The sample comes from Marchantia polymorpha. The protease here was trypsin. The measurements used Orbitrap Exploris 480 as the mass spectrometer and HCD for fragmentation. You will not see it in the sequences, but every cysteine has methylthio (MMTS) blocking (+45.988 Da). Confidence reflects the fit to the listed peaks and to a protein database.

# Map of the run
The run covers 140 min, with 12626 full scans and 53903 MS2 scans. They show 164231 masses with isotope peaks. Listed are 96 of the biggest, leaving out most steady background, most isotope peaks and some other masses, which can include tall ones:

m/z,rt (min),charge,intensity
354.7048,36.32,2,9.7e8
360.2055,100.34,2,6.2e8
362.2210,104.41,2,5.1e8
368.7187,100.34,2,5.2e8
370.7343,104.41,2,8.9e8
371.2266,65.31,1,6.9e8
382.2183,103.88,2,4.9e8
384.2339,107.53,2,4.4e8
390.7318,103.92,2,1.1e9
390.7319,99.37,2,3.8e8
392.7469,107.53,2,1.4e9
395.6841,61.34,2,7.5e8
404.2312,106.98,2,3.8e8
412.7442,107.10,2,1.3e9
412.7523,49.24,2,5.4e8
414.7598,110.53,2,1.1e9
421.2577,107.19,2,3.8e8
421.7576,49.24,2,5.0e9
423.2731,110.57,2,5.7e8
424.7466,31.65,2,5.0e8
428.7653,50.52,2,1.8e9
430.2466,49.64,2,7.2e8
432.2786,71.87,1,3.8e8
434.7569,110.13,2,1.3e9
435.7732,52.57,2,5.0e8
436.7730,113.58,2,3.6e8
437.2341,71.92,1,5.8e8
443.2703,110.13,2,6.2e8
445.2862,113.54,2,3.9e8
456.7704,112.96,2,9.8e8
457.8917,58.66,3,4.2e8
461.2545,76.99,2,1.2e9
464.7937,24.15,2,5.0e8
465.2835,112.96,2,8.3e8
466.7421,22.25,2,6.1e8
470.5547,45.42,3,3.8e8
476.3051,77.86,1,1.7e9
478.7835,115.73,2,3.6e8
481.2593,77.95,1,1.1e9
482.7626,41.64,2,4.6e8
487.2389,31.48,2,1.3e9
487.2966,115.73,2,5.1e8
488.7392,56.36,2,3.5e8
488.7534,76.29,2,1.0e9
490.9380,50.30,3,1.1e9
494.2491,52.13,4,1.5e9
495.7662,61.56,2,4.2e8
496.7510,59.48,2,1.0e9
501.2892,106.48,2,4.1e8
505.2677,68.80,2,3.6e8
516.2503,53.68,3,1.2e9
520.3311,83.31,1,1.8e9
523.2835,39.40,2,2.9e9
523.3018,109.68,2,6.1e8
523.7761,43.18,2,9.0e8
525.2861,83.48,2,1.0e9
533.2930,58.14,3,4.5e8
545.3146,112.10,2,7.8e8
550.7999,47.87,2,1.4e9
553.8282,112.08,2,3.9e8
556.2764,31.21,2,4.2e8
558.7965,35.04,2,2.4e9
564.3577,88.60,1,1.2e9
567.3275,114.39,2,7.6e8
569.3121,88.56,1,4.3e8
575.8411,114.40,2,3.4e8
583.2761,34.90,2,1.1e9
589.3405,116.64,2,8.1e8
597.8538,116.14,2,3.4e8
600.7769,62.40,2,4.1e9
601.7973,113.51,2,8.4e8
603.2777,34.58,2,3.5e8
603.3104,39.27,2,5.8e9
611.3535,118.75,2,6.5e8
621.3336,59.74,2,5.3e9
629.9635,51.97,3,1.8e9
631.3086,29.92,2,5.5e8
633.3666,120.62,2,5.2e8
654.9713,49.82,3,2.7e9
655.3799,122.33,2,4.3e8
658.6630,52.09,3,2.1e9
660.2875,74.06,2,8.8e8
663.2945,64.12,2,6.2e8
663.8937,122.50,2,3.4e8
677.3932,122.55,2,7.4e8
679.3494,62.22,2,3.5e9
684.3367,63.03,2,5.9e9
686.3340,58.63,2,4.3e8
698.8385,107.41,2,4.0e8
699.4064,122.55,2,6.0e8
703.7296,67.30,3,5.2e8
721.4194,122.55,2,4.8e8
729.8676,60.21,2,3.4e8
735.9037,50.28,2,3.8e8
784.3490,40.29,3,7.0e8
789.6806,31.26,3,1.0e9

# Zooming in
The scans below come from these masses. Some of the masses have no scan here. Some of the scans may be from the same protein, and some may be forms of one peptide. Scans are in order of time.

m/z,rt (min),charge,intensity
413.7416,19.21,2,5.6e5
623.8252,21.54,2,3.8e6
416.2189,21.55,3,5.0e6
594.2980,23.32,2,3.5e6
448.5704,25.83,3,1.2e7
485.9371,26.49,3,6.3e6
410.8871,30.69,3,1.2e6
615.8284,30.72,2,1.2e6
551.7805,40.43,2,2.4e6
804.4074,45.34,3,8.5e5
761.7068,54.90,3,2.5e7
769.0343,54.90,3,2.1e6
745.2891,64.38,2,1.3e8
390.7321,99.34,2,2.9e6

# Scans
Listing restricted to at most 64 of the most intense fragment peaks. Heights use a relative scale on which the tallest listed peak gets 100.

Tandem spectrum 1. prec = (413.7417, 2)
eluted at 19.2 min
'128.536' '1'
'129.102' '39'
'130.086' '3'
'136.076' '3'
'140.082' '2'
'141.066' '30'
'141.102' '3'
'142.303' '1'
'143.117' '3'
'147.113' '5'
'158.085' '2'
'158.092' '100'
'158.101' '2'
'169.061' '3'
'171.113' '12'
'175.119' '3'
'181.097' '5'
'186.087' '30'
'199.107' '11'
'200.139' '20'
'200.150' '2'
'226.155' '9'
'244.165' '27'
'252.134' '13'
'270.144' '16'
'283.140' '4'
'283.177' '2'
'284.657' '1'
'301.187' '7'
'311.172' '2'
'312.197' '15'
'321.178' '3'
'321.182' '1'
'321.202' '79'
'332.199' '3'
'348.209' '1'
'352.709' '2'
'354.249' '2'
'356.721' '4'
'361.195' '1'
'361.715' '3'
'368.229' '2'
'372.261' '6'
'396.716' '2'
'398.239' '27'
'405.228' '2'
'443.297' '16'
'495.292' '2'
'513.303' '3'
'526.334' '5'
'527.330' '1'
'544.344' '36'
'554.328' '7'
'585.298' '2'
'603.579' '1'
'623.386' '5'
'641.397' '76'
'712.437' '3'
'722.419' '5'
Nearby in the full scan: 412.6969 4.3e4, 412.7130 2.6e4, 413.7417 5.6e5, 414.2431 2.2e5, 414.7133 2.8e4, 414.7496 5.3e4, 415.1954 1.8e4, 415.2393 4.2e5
Call: NAPTAKPK (99%)
Protein: FK506-binding protein (Mp_5g18010, A0AAF6BJJ2)
Interpreted peaks: a2 = 158.092 | y6++ = 321.202 | y6 = 641.397 | y1-H2O = 129.102 | y5 = 544.344 | b2 = 186.087 | int. PTAK = 398.239 | y2 = 244.165 | int. AK = 200.139 | int. APT = 270.144 | y4 = 443.297 | y6-H2O++ = 312.197 | int. APT-H2O = 252.134 | int. PT-CO = 171.113 | int. PT = 199.107 | y2-H2O = 226.155 | int. TAK = 301.187 | y3 = 372.261 | y5-H2O = 526.334 | y1 = 147.113 | int. PT-H2O = 181.097 | y6-H2O = 623.386 | y7++ = 356.721 | b3 = 283.140 | y7 = 712.437 | y1-NH3 = 130.086 | b2-NH3 = 169.061 | int. PTAKP = 495.292 | p-NH3++ = 405.228 | y3-H2O = 354.249 | int. TAK-H2O = 283.177 | y7-NH3++ = 348.209

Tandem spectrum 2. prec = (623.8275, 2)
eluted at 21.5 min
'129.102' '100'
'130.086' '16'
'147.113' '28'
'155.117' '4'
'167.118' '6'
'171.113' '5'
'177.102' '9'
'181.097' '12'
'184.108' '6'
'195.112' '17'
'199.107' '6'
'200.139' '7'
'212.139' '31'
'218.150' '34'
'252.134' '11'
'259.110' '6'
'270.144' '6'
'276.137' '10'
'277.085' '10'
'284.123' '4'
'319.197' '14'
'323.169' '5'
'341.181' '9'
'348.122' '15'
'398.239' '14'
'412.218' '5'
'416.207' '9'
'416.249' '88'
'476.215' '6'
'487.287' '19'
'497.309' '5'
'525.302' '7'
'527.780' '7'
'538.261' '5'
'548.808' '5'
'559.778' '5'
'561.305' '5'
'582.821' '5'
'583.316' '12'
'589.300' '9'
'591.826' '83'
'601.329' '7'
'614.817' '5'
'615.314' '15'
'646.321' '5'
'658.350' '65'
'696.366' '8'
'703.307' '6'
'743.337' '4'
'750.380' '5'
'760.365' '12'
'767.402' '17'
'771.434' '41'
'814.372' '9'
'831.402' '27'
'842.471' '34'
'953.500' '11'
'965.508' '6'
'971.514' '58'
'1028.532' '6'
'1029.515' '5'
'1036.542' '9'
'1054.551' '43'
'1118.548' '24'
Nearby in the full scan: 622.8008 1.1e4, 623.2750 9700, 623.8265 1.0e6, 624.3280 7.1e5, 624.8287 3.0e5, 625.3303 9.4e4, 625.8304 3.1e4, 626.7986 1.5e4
Call: KM[Oxidation]EALGNAPTAK (99%)
Protein: FK506-binding protein (Mp_5g18010, A0AAF6BJJ2)
Interpreted peaks: y1-H2O = 129.102 | y4 = 416.249 | p-CH4SO++ = 591.826 | y7 = 658.350 | y10 = 971.514 | y11-CH4SO = 1054.551 | y8 = 771.434 | y9 = 842.471 | y2 = 218.150 | b2-CH4SO = 212.139 | y1 = 147.113 | b8 = 831.402 | y11 = 1118.548 | y5 = 487.287 | b8-CH4SO = 767.402 | y1-NH3 = 130.086 | int. M[Oxidation]EA = 348.122 | p-NH3++ = 615.314 | y3 = 319.197 | y4-H2O = 398.239 | y6-H2O = 583.316 | b7 = 760.365 | int. PT-H2O = 181.097 | y10-H2O = 953.500 | int. APT-H2O = 252.134 | b2 = 276.137 | int. M[Oxidation]E = 277.085 | b3-CH4SO = 341.181 | b11-CH4SO = 1036.542 | b5 = 589.300 | b8++ = 416.207 | b8-NH3 = 814.372 | b7-CH4SO = 696.366 | y6 = 601.329 | y11-CH4SO++ = 527.780 | b5-CH4SO = 525.302 | y2-H2O = 200.139 | b2-NH3 = 259.110 | b4 = 476.215 | int. APT = 270.144 | b10-CH4SO = 965.508 | int. PT = 199.107 | int. LG = 171.113 | b6 = 646.321 | b4-CH4SO = 412.218 | p-H2O++ = 614.817 | a5 = 561.305 | y11++ = 559.778 | b7-NH3 = 743.337

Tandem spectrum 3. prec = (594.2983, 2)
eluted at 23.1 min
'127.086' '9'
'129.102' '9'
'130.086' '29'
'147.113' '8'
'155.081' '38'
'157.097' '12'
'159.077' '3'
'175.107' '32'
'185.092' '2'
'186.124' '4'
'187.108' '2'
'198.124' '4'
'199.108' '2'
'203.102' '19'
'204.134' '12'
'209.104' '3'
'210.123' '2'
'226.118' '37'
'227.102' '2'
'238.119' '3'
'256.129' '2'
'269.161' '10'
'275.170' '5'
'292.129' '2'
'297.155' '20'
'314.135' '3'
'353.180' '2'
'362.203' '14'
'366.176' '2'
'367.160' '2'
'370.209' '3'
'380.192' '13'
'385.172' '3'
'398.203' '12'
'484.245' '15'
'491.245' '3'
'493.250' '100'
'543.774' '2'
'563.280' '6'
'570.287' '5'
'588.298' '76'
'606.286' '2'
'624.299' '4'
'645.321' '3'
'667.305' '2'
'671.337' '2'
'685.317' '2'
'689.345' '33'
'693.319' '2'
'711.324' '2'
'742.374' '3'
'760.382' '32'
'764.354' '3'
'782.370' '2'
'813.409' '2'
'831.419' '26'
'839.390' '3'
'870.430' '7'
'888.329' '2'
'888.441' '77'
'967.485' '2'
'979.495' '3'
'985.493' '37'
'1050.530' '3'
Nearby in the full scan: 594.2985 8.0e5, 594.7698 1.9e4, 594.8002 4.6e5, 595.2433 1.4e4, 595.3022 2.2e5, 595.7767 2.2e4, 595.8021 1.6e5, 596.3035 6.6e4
Call: TTPGAATPESAGK (99%)
Protein: FK506-binding protein (Mp_5g18010, A0AAF6BJJ2)
Interpreted peaks: y11++ = 493.250 | y10 = 888.441 | y6 = 588.298 | int. PG = 155.081 | y11 = 985.493 | int. PGA = 226.118 | y7 = 689.345 | y8 = 760.382 | a2 = 175.107 | y1-NH3 = 130.086 | y9 = 831.419 | int. PGAA = 297.155 | b2 = 203.102 | y11-H2O++ = 484.245 | y4 = 362.203 | int. PGAAT = 398.203 | y2 = 204.134 | int. PG-CO = 127.086 | y1-H2O = 129.102 | y1 = 147.113 | y10-H2O = 870.430 | y3 = 275.170 | y6-H2O = 570.287 | y2-H2O = 186.124 | int. PESA = 385.172 | int. SA = 159.077 | y5 = 491.245 | int. PES = 314.135 | int. TPG-H2O = 238.119 | y8-H2O = 742.374 | y7-H2O = 671.337 | int. PE = 227.102 | y9-H2O = 813.409 | int. TP = 199.108 | y12++ = 543.774 | y11-H2O = 967.485 | y2-NH3 = 187.108 | int. TPG = 256.129 | b2-H2O = 185.092

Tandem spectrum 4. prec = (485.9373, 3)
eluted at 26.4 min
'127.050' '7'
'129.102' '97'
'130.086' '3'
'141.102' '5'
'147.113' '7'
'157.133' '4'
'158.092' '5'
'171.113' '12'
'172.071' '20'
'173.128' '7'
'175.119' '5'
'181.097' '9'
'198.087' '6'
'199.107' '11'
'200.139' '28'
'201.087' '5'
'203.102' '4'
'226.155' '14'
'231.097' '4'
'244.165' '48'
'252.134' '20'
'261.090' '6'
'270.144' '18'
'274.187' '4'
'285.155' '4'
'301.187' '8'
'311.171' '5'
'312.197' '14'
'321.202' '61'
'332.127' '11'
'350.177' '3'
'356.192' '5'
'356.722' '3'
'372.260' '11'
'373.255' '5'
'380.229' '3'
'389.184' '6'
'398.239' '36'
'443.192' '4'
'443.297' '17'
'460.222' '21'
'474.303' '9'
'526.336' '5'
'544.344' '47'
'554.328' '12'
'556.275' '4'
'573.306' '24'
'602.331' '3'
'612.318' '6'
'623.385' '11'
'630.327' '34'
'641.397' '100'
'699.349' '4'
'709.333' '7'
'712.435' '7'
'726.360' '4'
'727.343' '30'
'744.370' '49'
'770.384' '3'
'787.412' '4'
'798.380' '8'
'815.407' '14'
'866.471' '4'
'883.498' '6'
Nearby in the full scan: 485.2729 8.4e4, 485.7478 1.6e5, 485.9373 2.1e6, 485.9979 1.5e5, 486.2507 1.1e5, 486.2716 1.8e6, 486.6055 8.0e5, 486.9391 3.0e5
Relative to scan 1, this peptide measures about 629.32 Da heavier. Recurring here: scan 1's y2, y3, y4, y5, y6, y6++, y7 and y7++. Moved by the same mass: scan 1's b2 to 815.407 (b8 here).
Call: KMEALGNAPTAKPK (99%)
Protein: FK506-binding protein (Mp_5g18010, A0AAF6BJJ2)
Interpreted peaks: y6 = 641.397 | y1-H2O = 129.102 | y6++ = 321.202 | b7 = 744.370 | y2 = 244.165 | y5 = 544.344 | int. PTAK = 398.239 | b6 = 630.327 | b7-NH3 = 727.343 | int. AK = 200.139 | b5 = 573.306 | b4 = 460.222 | int. GN = 172.071 | int. APT-H2O = 252.134 | int. APT = 270.144 | y4 = 443.297 | y6-H2O++ = 312.197 | y2-H2O = 226.155 | b8 = 815.407 | int. LG = 171.113 | y3 = 372.260 | int. MEA = 332.127 | y6-H2O = 623.385 | int. PT = 199.107 | int. PT-H2O = 181.097 | b8-NH3 = 798.380 | int. TAK = 301.187 | y1 = 147.113 | y7 = 712.435 | int. ME = 261.090 | b3 = 389.184 | b6-H2O = 612.318 | y9 = 883.498 | y5-H2O = 526.336 | int. EA = 201.087 | int. ALGN = 356.192 | int. LGN = 285.155 | y9-NH3 = 866.471 | a8 = 787.412 | b7-H2O = 726.360 | b5-NH3 = 556.275 | b4-NH3 = 443.192 | y1-NH3 = 130.086 | y7++ = 356.722 | a6 = 602.331

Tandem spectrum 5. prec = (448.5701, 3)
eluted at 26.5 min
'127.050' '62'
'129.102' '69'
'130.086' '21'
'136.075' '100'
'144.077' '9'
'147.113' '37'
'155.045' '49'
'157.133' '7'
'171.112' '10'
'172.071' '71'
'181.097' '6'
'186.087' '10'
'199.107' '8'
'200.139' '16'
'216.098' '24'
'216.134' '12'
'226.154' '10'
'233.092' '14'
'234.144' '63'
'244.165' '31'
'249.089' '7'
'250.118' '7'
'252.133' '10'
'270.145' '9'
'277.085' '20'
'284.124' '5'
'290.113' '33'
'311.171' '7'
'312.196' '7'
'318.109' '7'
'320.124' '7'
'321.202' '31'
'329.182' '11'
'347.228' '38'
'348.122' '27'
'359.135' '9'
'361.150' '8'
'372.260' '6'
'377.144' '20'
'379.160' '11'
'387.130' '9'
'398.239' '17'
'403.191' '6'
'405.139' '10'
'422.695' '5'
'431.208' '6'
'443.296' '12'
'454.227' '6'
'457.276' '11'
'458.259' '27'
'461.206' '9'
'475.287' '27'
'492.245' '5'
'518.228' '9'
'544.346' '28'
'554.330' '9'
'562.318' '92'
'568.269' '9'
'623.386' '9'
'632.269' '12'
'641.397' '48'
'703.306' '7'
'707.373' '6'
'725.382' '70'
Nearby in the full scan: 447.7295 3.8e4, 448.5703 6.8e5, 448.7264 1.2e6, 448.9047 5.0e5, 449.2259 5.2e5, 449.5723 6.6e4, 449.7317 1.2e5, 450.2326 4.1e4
Relative to scan 4, this peptide measures about 112.10 Da lighter. The peaks in common include that scan's y1, y2, y3, y4, y5, y6 and y6++. Shifted by that mass: that scan's b3 to 277.085 (b2 here), b4 to 348.122 (b3 here), b5 to 461.206 (b4 here), b6 to 518.228 (b5 here), b7 to 632.269 (b6 here).
Call: M[Oxidation]EALGNAPTAKPK (99%)
Protein: FK506-binding protein (Mp_5g18010, A0AAF6BJJ2)
Interpreted peaks: y1-H2O = 129.102 | y6 = 641.397 | y1 = 147.113 | y2 = 244.165 | y6++ = 321.202 | y5 = 544.346 | b3 = 348.122 | y1-NH3 = 130.086 | b2 = 277.085 | int. PTAK = 398.239 | b6 = 632.269 | y4 = 443.296 | y2-H2O = 226.154 | int. APT-H2O = 252.133 | y6-H2O = 623.386 | int. APT = 270.145 | b4 = 461.206 | b6-CH4SO = 568.269 | b5 = 518.228 | y6-H2O++ = 312.196 | a3 = 320.124 | b7 = 703.306 | a2 = 249.089 | b5-CH4SO = 454.227 | y3 = 372.260 | b3-CH4SO = 284.124

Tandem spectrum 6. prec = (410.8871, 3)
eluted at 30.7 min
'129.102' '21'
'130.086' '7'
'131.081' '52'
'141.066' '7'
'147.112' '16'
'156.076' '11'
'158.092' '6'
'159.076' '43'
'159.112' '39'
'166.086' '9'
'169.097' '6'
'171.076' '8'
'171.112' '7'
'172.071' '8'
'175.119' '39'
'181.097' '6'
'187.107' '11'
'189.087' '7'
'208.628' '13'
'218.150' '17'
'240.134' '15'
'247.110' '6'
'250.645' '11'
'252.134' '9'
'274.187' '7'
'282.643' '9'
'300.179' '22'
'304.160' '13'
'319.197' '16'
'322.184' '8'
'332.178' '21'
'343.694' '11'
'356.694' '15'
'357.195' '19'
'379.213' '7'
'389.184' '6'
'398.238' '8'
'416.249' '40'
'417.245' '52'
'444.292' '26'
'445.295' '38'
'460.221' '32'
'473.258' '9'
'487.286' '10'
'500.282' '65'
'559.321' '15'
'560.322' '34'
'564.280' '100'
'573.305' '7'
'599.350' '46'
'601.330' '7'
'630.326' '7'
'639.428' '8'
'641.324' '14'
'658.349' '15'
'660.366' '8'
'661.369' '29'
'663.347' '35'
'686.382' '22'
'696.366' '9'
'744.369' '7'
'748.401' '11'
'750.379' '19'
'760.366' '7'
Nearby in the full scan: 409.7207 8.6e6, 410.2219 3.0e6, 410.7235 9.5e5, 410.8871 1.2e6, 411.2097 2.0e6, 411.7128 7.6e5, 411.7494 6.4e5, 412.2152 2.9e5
Against scan 2, the neutral mass is about 16.00 Da lighter. Shared peaks include that scan's y1, y2, y3, y4, y5, y6 and y7. Shifted by that mass: that scan's b4 to 460.221, b5 to 573.305, b6 to 630.326, b7 to 744.369.
Call: KMEALGNAPTAK (99%)
Protein: FK506-binding protein (Mp_5g18010, A0AAF6BJJ2)
Interpreted peaks: y4 = 416.249 | b4 = 460.221 | y1-H2O = 129.102 | y2 = 218.150 | y3 = 319.197 | y1 = 147.112 | y7 = 658.349 | y7-NH3 = 641.324 | y4++ = 208.628 | y5 = 487.286 | y4-H2O = 398.238 | b6 = 630.326 | b7 = 744.369 | b5 = 573.305 | y1-NH3 = 130.086 | y6 = 601.330 | b3 = 389.184

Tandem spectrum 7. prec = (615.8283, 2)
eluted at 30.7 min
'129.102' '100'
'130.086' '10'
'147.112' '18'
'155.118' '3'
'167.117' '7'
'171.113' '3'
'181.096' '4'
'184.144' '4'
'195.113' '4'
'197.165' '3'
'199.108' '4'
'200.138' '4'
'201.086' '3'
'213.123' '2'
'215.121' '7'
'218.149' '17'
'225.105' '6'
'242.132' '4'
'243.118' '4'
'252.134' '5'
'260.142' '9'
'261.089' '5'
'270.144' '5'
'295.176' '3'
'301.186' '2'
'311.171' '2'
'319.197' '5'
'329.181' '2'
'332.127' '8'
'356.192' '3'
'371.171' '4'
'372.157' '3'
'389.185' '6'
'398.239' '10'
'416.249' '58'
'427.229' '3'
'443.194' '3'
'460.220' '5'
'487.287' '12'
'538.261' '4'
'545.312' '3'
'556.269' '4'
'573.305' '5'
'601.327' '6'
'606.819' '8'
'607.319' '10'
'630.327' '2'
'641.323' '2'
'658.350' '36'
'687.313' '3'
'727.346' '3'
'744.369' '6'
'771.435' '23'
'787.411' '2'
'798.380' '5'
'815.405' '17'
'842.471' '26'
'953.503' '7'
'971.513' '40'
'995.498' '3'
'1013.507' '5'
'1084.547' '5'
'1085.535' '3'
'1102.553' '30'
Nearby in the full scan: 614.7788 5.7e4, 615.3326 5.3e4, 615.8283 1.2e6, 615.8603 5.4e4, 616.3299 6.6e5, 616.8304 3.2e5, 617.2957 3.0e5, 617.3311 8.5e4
Same neutral mass as scan 6, in a different charge state and at about the same time. Recurring here: scan 6's b7, y1, y2, y3, y4, y5, y6 and y7.
Call: KMEALGNAPTAK (99%)
Protein: FK506-binding protein (Mp_5g18010, A0AAF6BJJ2)
Interpreted peaks: y1-H2O = 129.102 | y4 = 416.249 | y10 = 971.513 | y7 = 658.350 | y11 = 1102.553 | y9 = 842.471 | y8 = 771.435 | y1 = 147.112 | b8 = 815.405 | y2 = 218.149 | y5 = 487.287 | p-NH3++ = 607.319 | y4-H2O = 398.239 | y1-NH3 = 130.086 | b2 = 260.142 | p-H2O++ = 606.819 | int. MEA = 332.127 | y10-H2O = 953.503 | b3 = 389.185 | b7 = 744.369 | y6 = 601.327 | b5 = 573.305 | b11 = 1084.547 | int. APT = 270.144 | y3 = 319.197 | int. APT-H2O = 252.134 | b8-NH3 = 798.380 | b10 = 1013.507 | b4 = 460.220 | int. ME = 261.089 | int. PT-H2O = 181.096 | b2-H2O = 242.132 | b3-H2O = 371.171 | y2-H2O = 200.138 | int. PT = 199.108 | b2-NH3 = 243.118 | y11-NH3 = 1085.535 | b3-NH3 = 372.157 | int. EA = 201.086 | int. LG = 171.113 | b10-H2O = 995.498 | b7-NH3 = 727.346 | a5 = 545.312 | int. ALGN = 356.192 | b4-NH3 = 443.194 | b6 = 630.327 | a8 = 787.411 | y3-H2O = 301.186 | y7-NH3 = 641.323

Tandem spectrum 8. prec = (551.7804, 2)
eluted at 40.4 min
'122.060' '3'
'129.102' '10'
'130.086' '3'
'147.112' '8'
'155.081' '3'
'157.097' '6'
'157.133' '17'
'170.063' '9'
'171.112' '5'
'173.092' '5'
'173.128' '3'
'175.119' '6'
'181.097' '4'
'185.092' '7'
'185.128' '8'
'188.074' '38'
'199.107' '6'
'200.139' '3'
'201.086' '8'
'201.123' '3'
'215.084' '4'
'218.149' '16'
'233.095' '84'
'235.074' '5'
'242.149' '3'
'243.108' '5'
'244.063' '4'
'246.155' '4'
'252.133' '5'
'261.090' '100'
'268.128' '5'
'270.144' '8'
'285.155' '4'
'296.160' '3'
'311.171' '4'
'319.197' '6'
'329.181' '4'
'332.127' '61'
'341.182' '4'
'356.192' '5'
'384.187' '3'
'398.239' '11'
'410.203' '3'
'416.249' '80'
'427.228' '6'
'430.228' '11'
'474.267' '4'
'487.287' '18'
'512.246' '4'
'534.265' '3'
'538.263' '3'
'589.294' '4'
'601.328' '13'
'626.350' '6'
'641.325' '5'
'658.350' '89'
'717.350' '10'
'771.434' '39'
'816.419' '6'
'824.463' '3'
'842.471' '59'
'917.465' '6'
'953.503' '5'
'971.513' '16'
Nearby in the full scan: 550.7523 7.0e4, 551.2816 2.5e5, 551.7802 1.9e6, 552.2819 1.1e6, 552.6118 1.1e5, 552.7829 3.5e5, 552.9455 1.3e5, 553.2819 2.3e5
Relative to scan 6, this peptide measures about 128.09 Da lighter. The peaks in common include scan 6's y1, y2, y3, y4, y5, y6 and y7. Shifted by that mass: that scan's b3 to 261.090 (b2 here), b4 to 332.127 (b3 here).
Call: MEALGNAPTAK (99%)
Protein: FK506-binding protein (Mp_5g18010, A0AAF6BJJ2)
Interpreted peaks: b2 = 261.090 | y7 = 658.350 | a2 = 233.095 | y4 = 416.249 | b3 = 332.127 | y9 = 842.471 | y8 = 771.434 | y5 = 487.287 | int. AL-CO = 157.133 | y10 = 971.513 | y2 = 218.149 | y6 = 601.328 | y4-H2O = 398.239 | y1-H2O = 129.102 | int. AL = 185.128 | y1 = 147.112 | int. APT = 270.144 | int. EA = 201.086 | int. PT = 199.107 | y3 = 319.197 | int. TA = 173.092 | y7-NH3 = 641.325 | int. APT-H2O = 252.133 | int. ALGN = 356.192 | y10-H2O = 953.503 | int. GNA = 243.108 | int. LG = 171.112 | int. LGN = 285.155 | int. PT-H2O = 181.097 | int. APTA = 341.182 | y2-H2O = 200.139 | int. ALG = 242.149 | y1-NH3 = 130.086 | y2-NH3 = 201.123 | y9-H2O = 824.463 | int. NAPT = 384.187 | int. TA-H2O = 155.081

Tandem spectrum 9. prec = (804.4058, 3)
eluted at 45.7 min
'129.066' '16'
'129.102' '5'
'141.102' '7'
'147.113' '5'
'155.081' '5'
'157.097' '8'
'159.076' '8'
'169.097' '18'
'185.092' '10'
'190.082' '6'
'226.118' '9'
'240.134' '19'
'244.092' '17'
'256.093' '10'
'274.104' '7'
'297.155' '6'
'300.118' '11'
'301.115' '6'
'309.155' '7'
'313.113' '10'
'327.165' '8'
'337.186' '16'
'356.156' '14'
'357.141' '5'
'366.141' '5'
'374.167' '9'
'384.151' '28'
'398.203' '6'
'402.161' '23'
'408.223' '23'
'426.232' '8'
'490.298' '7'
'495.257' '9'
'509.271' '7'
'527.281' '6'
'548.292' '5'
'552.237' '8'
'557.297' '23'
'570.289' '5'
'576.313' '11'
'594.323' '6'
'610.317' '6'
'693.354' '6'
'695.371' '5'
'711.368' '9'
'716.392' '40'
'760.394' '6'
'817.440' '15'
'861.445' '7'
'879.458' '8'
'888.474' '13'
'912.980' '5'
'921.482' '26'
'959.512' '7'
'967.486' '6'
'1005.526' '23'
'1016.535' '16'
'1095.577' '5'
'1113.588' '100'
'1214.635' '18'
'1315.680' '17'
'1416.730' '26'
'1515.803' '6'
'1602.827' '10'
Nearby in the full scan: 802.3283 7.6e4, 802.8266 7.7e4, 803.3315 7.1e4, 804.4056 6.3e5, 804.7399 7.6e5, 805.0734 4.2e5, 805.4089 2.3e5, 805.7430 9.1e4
Call: GADGTPAPAASVTTTPGAATPESAGKK (99%)
Protein: FK506-binding protein (Mp_5g18010, A0AAF6BJJ2)
Interpreted peaks: y12 = 1113.588 | y7 = 716.392 | b5-H2O = 384.151 | y20++ = 921.482 | y15 = 1416.730 | int. PAPAA = 408.223 | y12++ = 557.297 | y22++ = 1005.526 | b5 = 402.161 | int. APA = 240.134 | int. PA = 169.097 | y13 = 1214.635 | b3 = 244.092 | y14 = 1315.680 | int. PAPA = 337.186 | y11 = 1016.535 | b2 = 129.066 | y8 = 817.440 | y9 = 888.474 | y17 = 1602.827 | int. DGT-H2O = 256.093 | a5 = 374.167 | int. PGA = 226.118 | int. PAPAAS = 495.257 | int. GT = 159.076 | int. GTPA = 327.165 | b7-H2O = 552.237 | int. PAASV = 426.232 | y5 = 490.298 | int. PA-CO = 141.102 | int. DGT = 274.104 | y10 = 959.512 | int. PGAA = 297.155 | b4 = 301.115 | int. PGAAT = 398.203 | y16 = 1515.803 | int. PAASVT = 527.281 | int. PESAGK = 570.289 | int. PG = 155.081 | y12-H2O++ = 548.292 | y12-H2O = 1095.577 | y1-H2O = 129.102 | y1 = 147.113

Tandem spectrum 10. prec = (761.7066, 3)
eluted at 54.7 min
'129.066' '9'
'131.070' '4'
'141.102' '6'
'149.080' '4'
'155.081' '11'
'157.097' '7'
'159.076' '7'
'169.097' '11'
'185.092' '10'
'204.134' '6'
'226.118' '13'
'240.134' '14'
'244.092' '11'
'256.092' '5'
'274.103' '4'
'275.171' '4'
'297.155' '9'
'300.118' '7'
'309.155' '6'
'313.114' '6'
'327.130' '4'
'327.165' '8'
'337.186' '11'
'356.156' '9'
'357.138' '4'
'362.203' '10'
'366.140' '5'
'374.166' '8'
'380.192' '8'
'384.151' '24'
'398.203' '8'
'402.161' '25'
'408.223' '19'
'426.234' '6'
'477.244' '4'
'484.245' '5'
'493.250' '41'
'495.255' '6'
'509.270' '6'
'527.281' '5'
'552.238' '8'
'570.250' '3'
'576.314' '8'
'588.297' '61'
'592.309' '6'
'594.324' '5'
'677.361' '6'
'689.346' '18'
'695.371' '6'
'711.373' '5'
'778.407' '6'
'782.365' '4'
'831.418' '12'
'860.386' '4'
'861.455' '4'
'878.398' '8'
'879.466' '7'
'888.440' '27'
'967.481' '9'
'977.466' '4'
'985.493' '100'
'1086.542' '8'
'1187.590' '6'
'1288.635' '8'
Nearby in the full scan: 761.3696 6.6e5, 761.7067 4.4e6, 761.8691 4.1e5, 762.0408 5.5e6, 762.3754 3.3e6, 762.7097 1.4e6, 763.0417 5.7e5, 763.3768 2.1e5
Compared with scan 9, the neutral mass is about 128.10 Da lighter. Shared peaks include scan 9's b2, b3 and b5. Moved by the same mass: that scan's y5 to 362.203 (y4 here), y7 to 588.297 (y6 here), y8 to 689.346 (y7 here), y10 to 831.418 (y9 here), y11 to 888.440 (y10 here).
Call: GADGTPAPAASVTTTPGAATPESAGK (99%)
Protein: FK506-binding protein (Mp_5g18010, A0AAF6BJJ2)
Interpreted peaks: y11 = 985.493 | y6 = 588.297 | y11++ = 493.250 | y10 = 888.440 | b5 = 402.161 | b5-H2O = 384.151 | int. PAPAA = 408.223 | y7 = 689.346 | int. APA = 240.134 | int. PGA = 226.118 | y9 = 831.418 | b3 = 244.092 | int. PG = 155.081 | int. PAPA = 337.186 | int. PA = 169.097 | y4 = 362.203 | y11-H2O = 967.481 | int. PGAA = 297.155 | b2 = 129.066 | y12 = 1086.542 | int. GTPA = 327.165 | y14 = 1288.635 | b7-H2O = 552.238 | b11-H2O = 878.398 | int. PGAAT = 398.203 | a5 = 374.166 | int. GT = 159.076 | int. PAPAAS = 495.255 | y13 = 1187.590 | y2 = 204.134 | int. PA-CO = 141.102 | int. PAASV = 426.234 | int. PAASVT = 527.281 | int. DGT-H2O = 256.092 | y11-H2O++ = 484.245 | y3 = 275.171 | int. DGT = 274.103 | b12-H2O = 977.466 | b7 = 570.250

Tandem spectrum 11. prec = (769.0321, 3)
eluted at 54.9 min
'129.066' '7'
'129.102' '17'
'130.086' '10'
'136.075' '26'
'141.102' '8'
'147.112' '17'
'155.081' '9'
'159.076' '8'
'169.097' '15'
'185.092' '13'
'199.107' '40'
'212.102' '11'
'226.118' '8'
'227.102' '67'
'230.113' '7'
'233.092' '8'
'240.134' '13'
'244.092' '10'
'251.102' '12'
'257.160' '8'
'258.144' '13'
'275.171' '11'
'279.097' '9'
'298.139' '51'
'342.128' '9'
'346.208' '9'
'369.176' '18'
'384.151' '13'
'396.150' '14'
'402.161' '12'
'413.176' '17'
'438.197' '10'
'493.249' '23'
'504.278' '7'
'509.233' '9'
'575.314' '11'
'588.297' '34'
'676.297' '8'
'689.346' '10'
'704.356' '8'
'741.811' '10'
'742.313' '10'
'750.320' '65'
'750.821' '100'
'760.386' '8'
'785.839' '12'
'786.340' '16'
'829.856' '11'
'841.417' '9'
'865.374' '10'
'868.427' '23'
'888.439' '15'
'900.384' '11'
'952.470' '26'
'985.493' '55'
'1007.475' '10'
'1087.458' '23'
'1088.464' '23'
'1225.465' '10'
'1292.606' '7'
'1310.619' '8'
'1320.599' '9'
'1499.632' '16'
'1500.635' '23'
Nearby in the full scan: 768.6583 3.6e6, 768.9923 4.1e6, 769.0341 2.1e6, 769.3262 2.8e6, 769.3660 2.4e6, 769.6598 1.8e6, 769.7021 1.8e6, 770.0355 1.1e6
Call: none found

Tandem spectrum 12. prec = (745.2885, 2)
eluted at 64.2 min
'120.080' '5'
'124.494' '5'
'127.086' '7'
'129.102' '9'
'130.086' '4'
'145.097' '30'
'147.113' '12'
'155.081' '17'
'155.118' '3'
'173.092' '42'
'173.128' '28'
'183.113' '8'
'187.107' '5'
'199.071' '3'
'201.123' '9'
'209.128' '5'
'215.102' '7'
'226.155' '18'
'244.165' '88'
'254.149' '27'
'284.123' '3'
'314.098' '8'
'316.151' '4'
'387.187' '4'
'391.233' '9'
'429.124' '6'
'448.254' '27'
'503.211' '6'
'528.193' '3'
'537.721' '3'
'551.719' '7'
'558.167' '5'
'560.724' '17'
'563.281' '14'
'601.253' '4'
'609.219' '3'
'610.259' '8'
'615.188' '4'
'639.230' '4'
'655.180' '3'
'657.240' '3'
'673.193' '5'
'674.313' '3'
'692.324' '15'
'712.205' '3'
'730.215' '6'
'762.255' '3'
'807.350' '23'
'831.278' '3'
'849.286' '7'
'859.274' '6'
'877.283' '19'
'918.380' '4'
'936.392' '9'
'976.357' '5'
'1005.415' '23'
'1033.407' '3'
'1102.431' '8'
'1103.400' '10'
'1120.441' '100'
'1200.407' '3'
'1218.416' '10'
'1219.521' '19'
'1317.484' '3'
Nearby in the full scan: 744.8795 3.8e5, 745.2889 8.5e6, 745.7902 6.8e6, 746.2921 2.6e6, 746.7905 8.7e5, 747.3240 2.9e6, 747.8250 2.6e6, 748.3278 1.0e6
Call: ATVDS[Phospho]EDEDGFPK (99%)
Protein: FK506-binding protein (Mp_5g18010, A0AAF6BJJ2)
Interpreted peaks: y10-H3PO4 = 1120.441 | y2 = 244.165 | b2 = 173.092 | a2 = 145.097 | int. TV-CO = 173.128 | b3-H2O = 254.149 | y4 = 448.254 | y7 = 807.350 | y9-H3PO4 = 1005.415 | y2-H2O = 226.155 | b2-H2O = 155.081 | y10-H3PO4++ = 560.724 | y6 = 692.324 | y5 = 563.281 | y1 = 147.113 | y10 = 1218.416 | y9 = 1103.400 | y8 = 936.392 | y3 = 391.233 | y1-H2O = 129.102 | int. TV = 201.123 | y11-H3PO4++ = 610.259 | int. TV-H2O = 183.113 | int. VD = 215.102 | y9-H3PO4++ = 503.211 | immonium F = 120.080 | int. VD-CO = 187.107 | b4 = 387.187 | y8-H2O = 918.380 | int. TVD = 316.151 | y1-NH3 = 130.086 | y6-H2O = 674.313 | y11 = 1317.484 | y10-H2O = 1200.407

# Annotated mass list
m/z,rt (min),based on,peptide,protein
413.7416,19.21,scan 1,NAPTAKPK,FK506-binding protein (A0AAF6BJJ2)
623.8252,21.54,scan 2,KM[Oxidation]EALGNAPTAK,FK506-binding protein (A0AAF6BJJ2)
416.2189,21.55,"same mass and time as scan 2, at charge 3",KM[Oxidation]EALGNAPTAK,FK506-binding protein (A0AAF6BJJ2)
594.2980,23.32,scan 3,TTPGAATPESAGK,FK506-binding protein (A0AAF6BJJ2)
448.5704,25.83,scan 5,M[Oxidation]EALGNAPTAKPK,FK506-binding protein (A0AAF6BJJ2)
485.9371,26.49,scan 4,KMEALGNAPTAKPK,FK506-binding protein (A0AAF6BJJ2)
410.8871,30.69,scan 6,KMEALGNAPTAK,FK506-binding protein (A0AAF6BJJ2)
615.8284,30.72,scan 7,KMEALGNAPTAK,FK506-binding protein (A0AAF6BJJ2)
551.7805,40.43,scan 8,MEALGNAPTAK,FK506-binding protein (A0AAF6BJJ2)
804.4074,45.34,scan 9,GADGTPAPAASVTTTPGAATPESAGKK,FK506-binding protein (A0AAF6BJJ2)
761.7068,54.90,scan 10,GADGTPAPAASVTTTPGAATPESAGK,FK506-binding protein (A0AAF6BJJ2)
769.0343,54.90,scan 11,not assigned,-
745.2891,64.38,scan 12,ATVDS[Phospho]EDEDGFPK,FK506-binding protein (A0AAF6BJJ2)
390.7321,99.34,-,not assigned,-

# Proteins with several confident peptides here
- Scans 1, 2, 3, 4, 5, 6, 7, 8, 9, 10 and 12: 9 peptides of FK506-binding protein (Mp_5g18010, A0AAF6BJJ2). These scans cover residues 179-192, 207-219 and 230-256 of its 447 residues.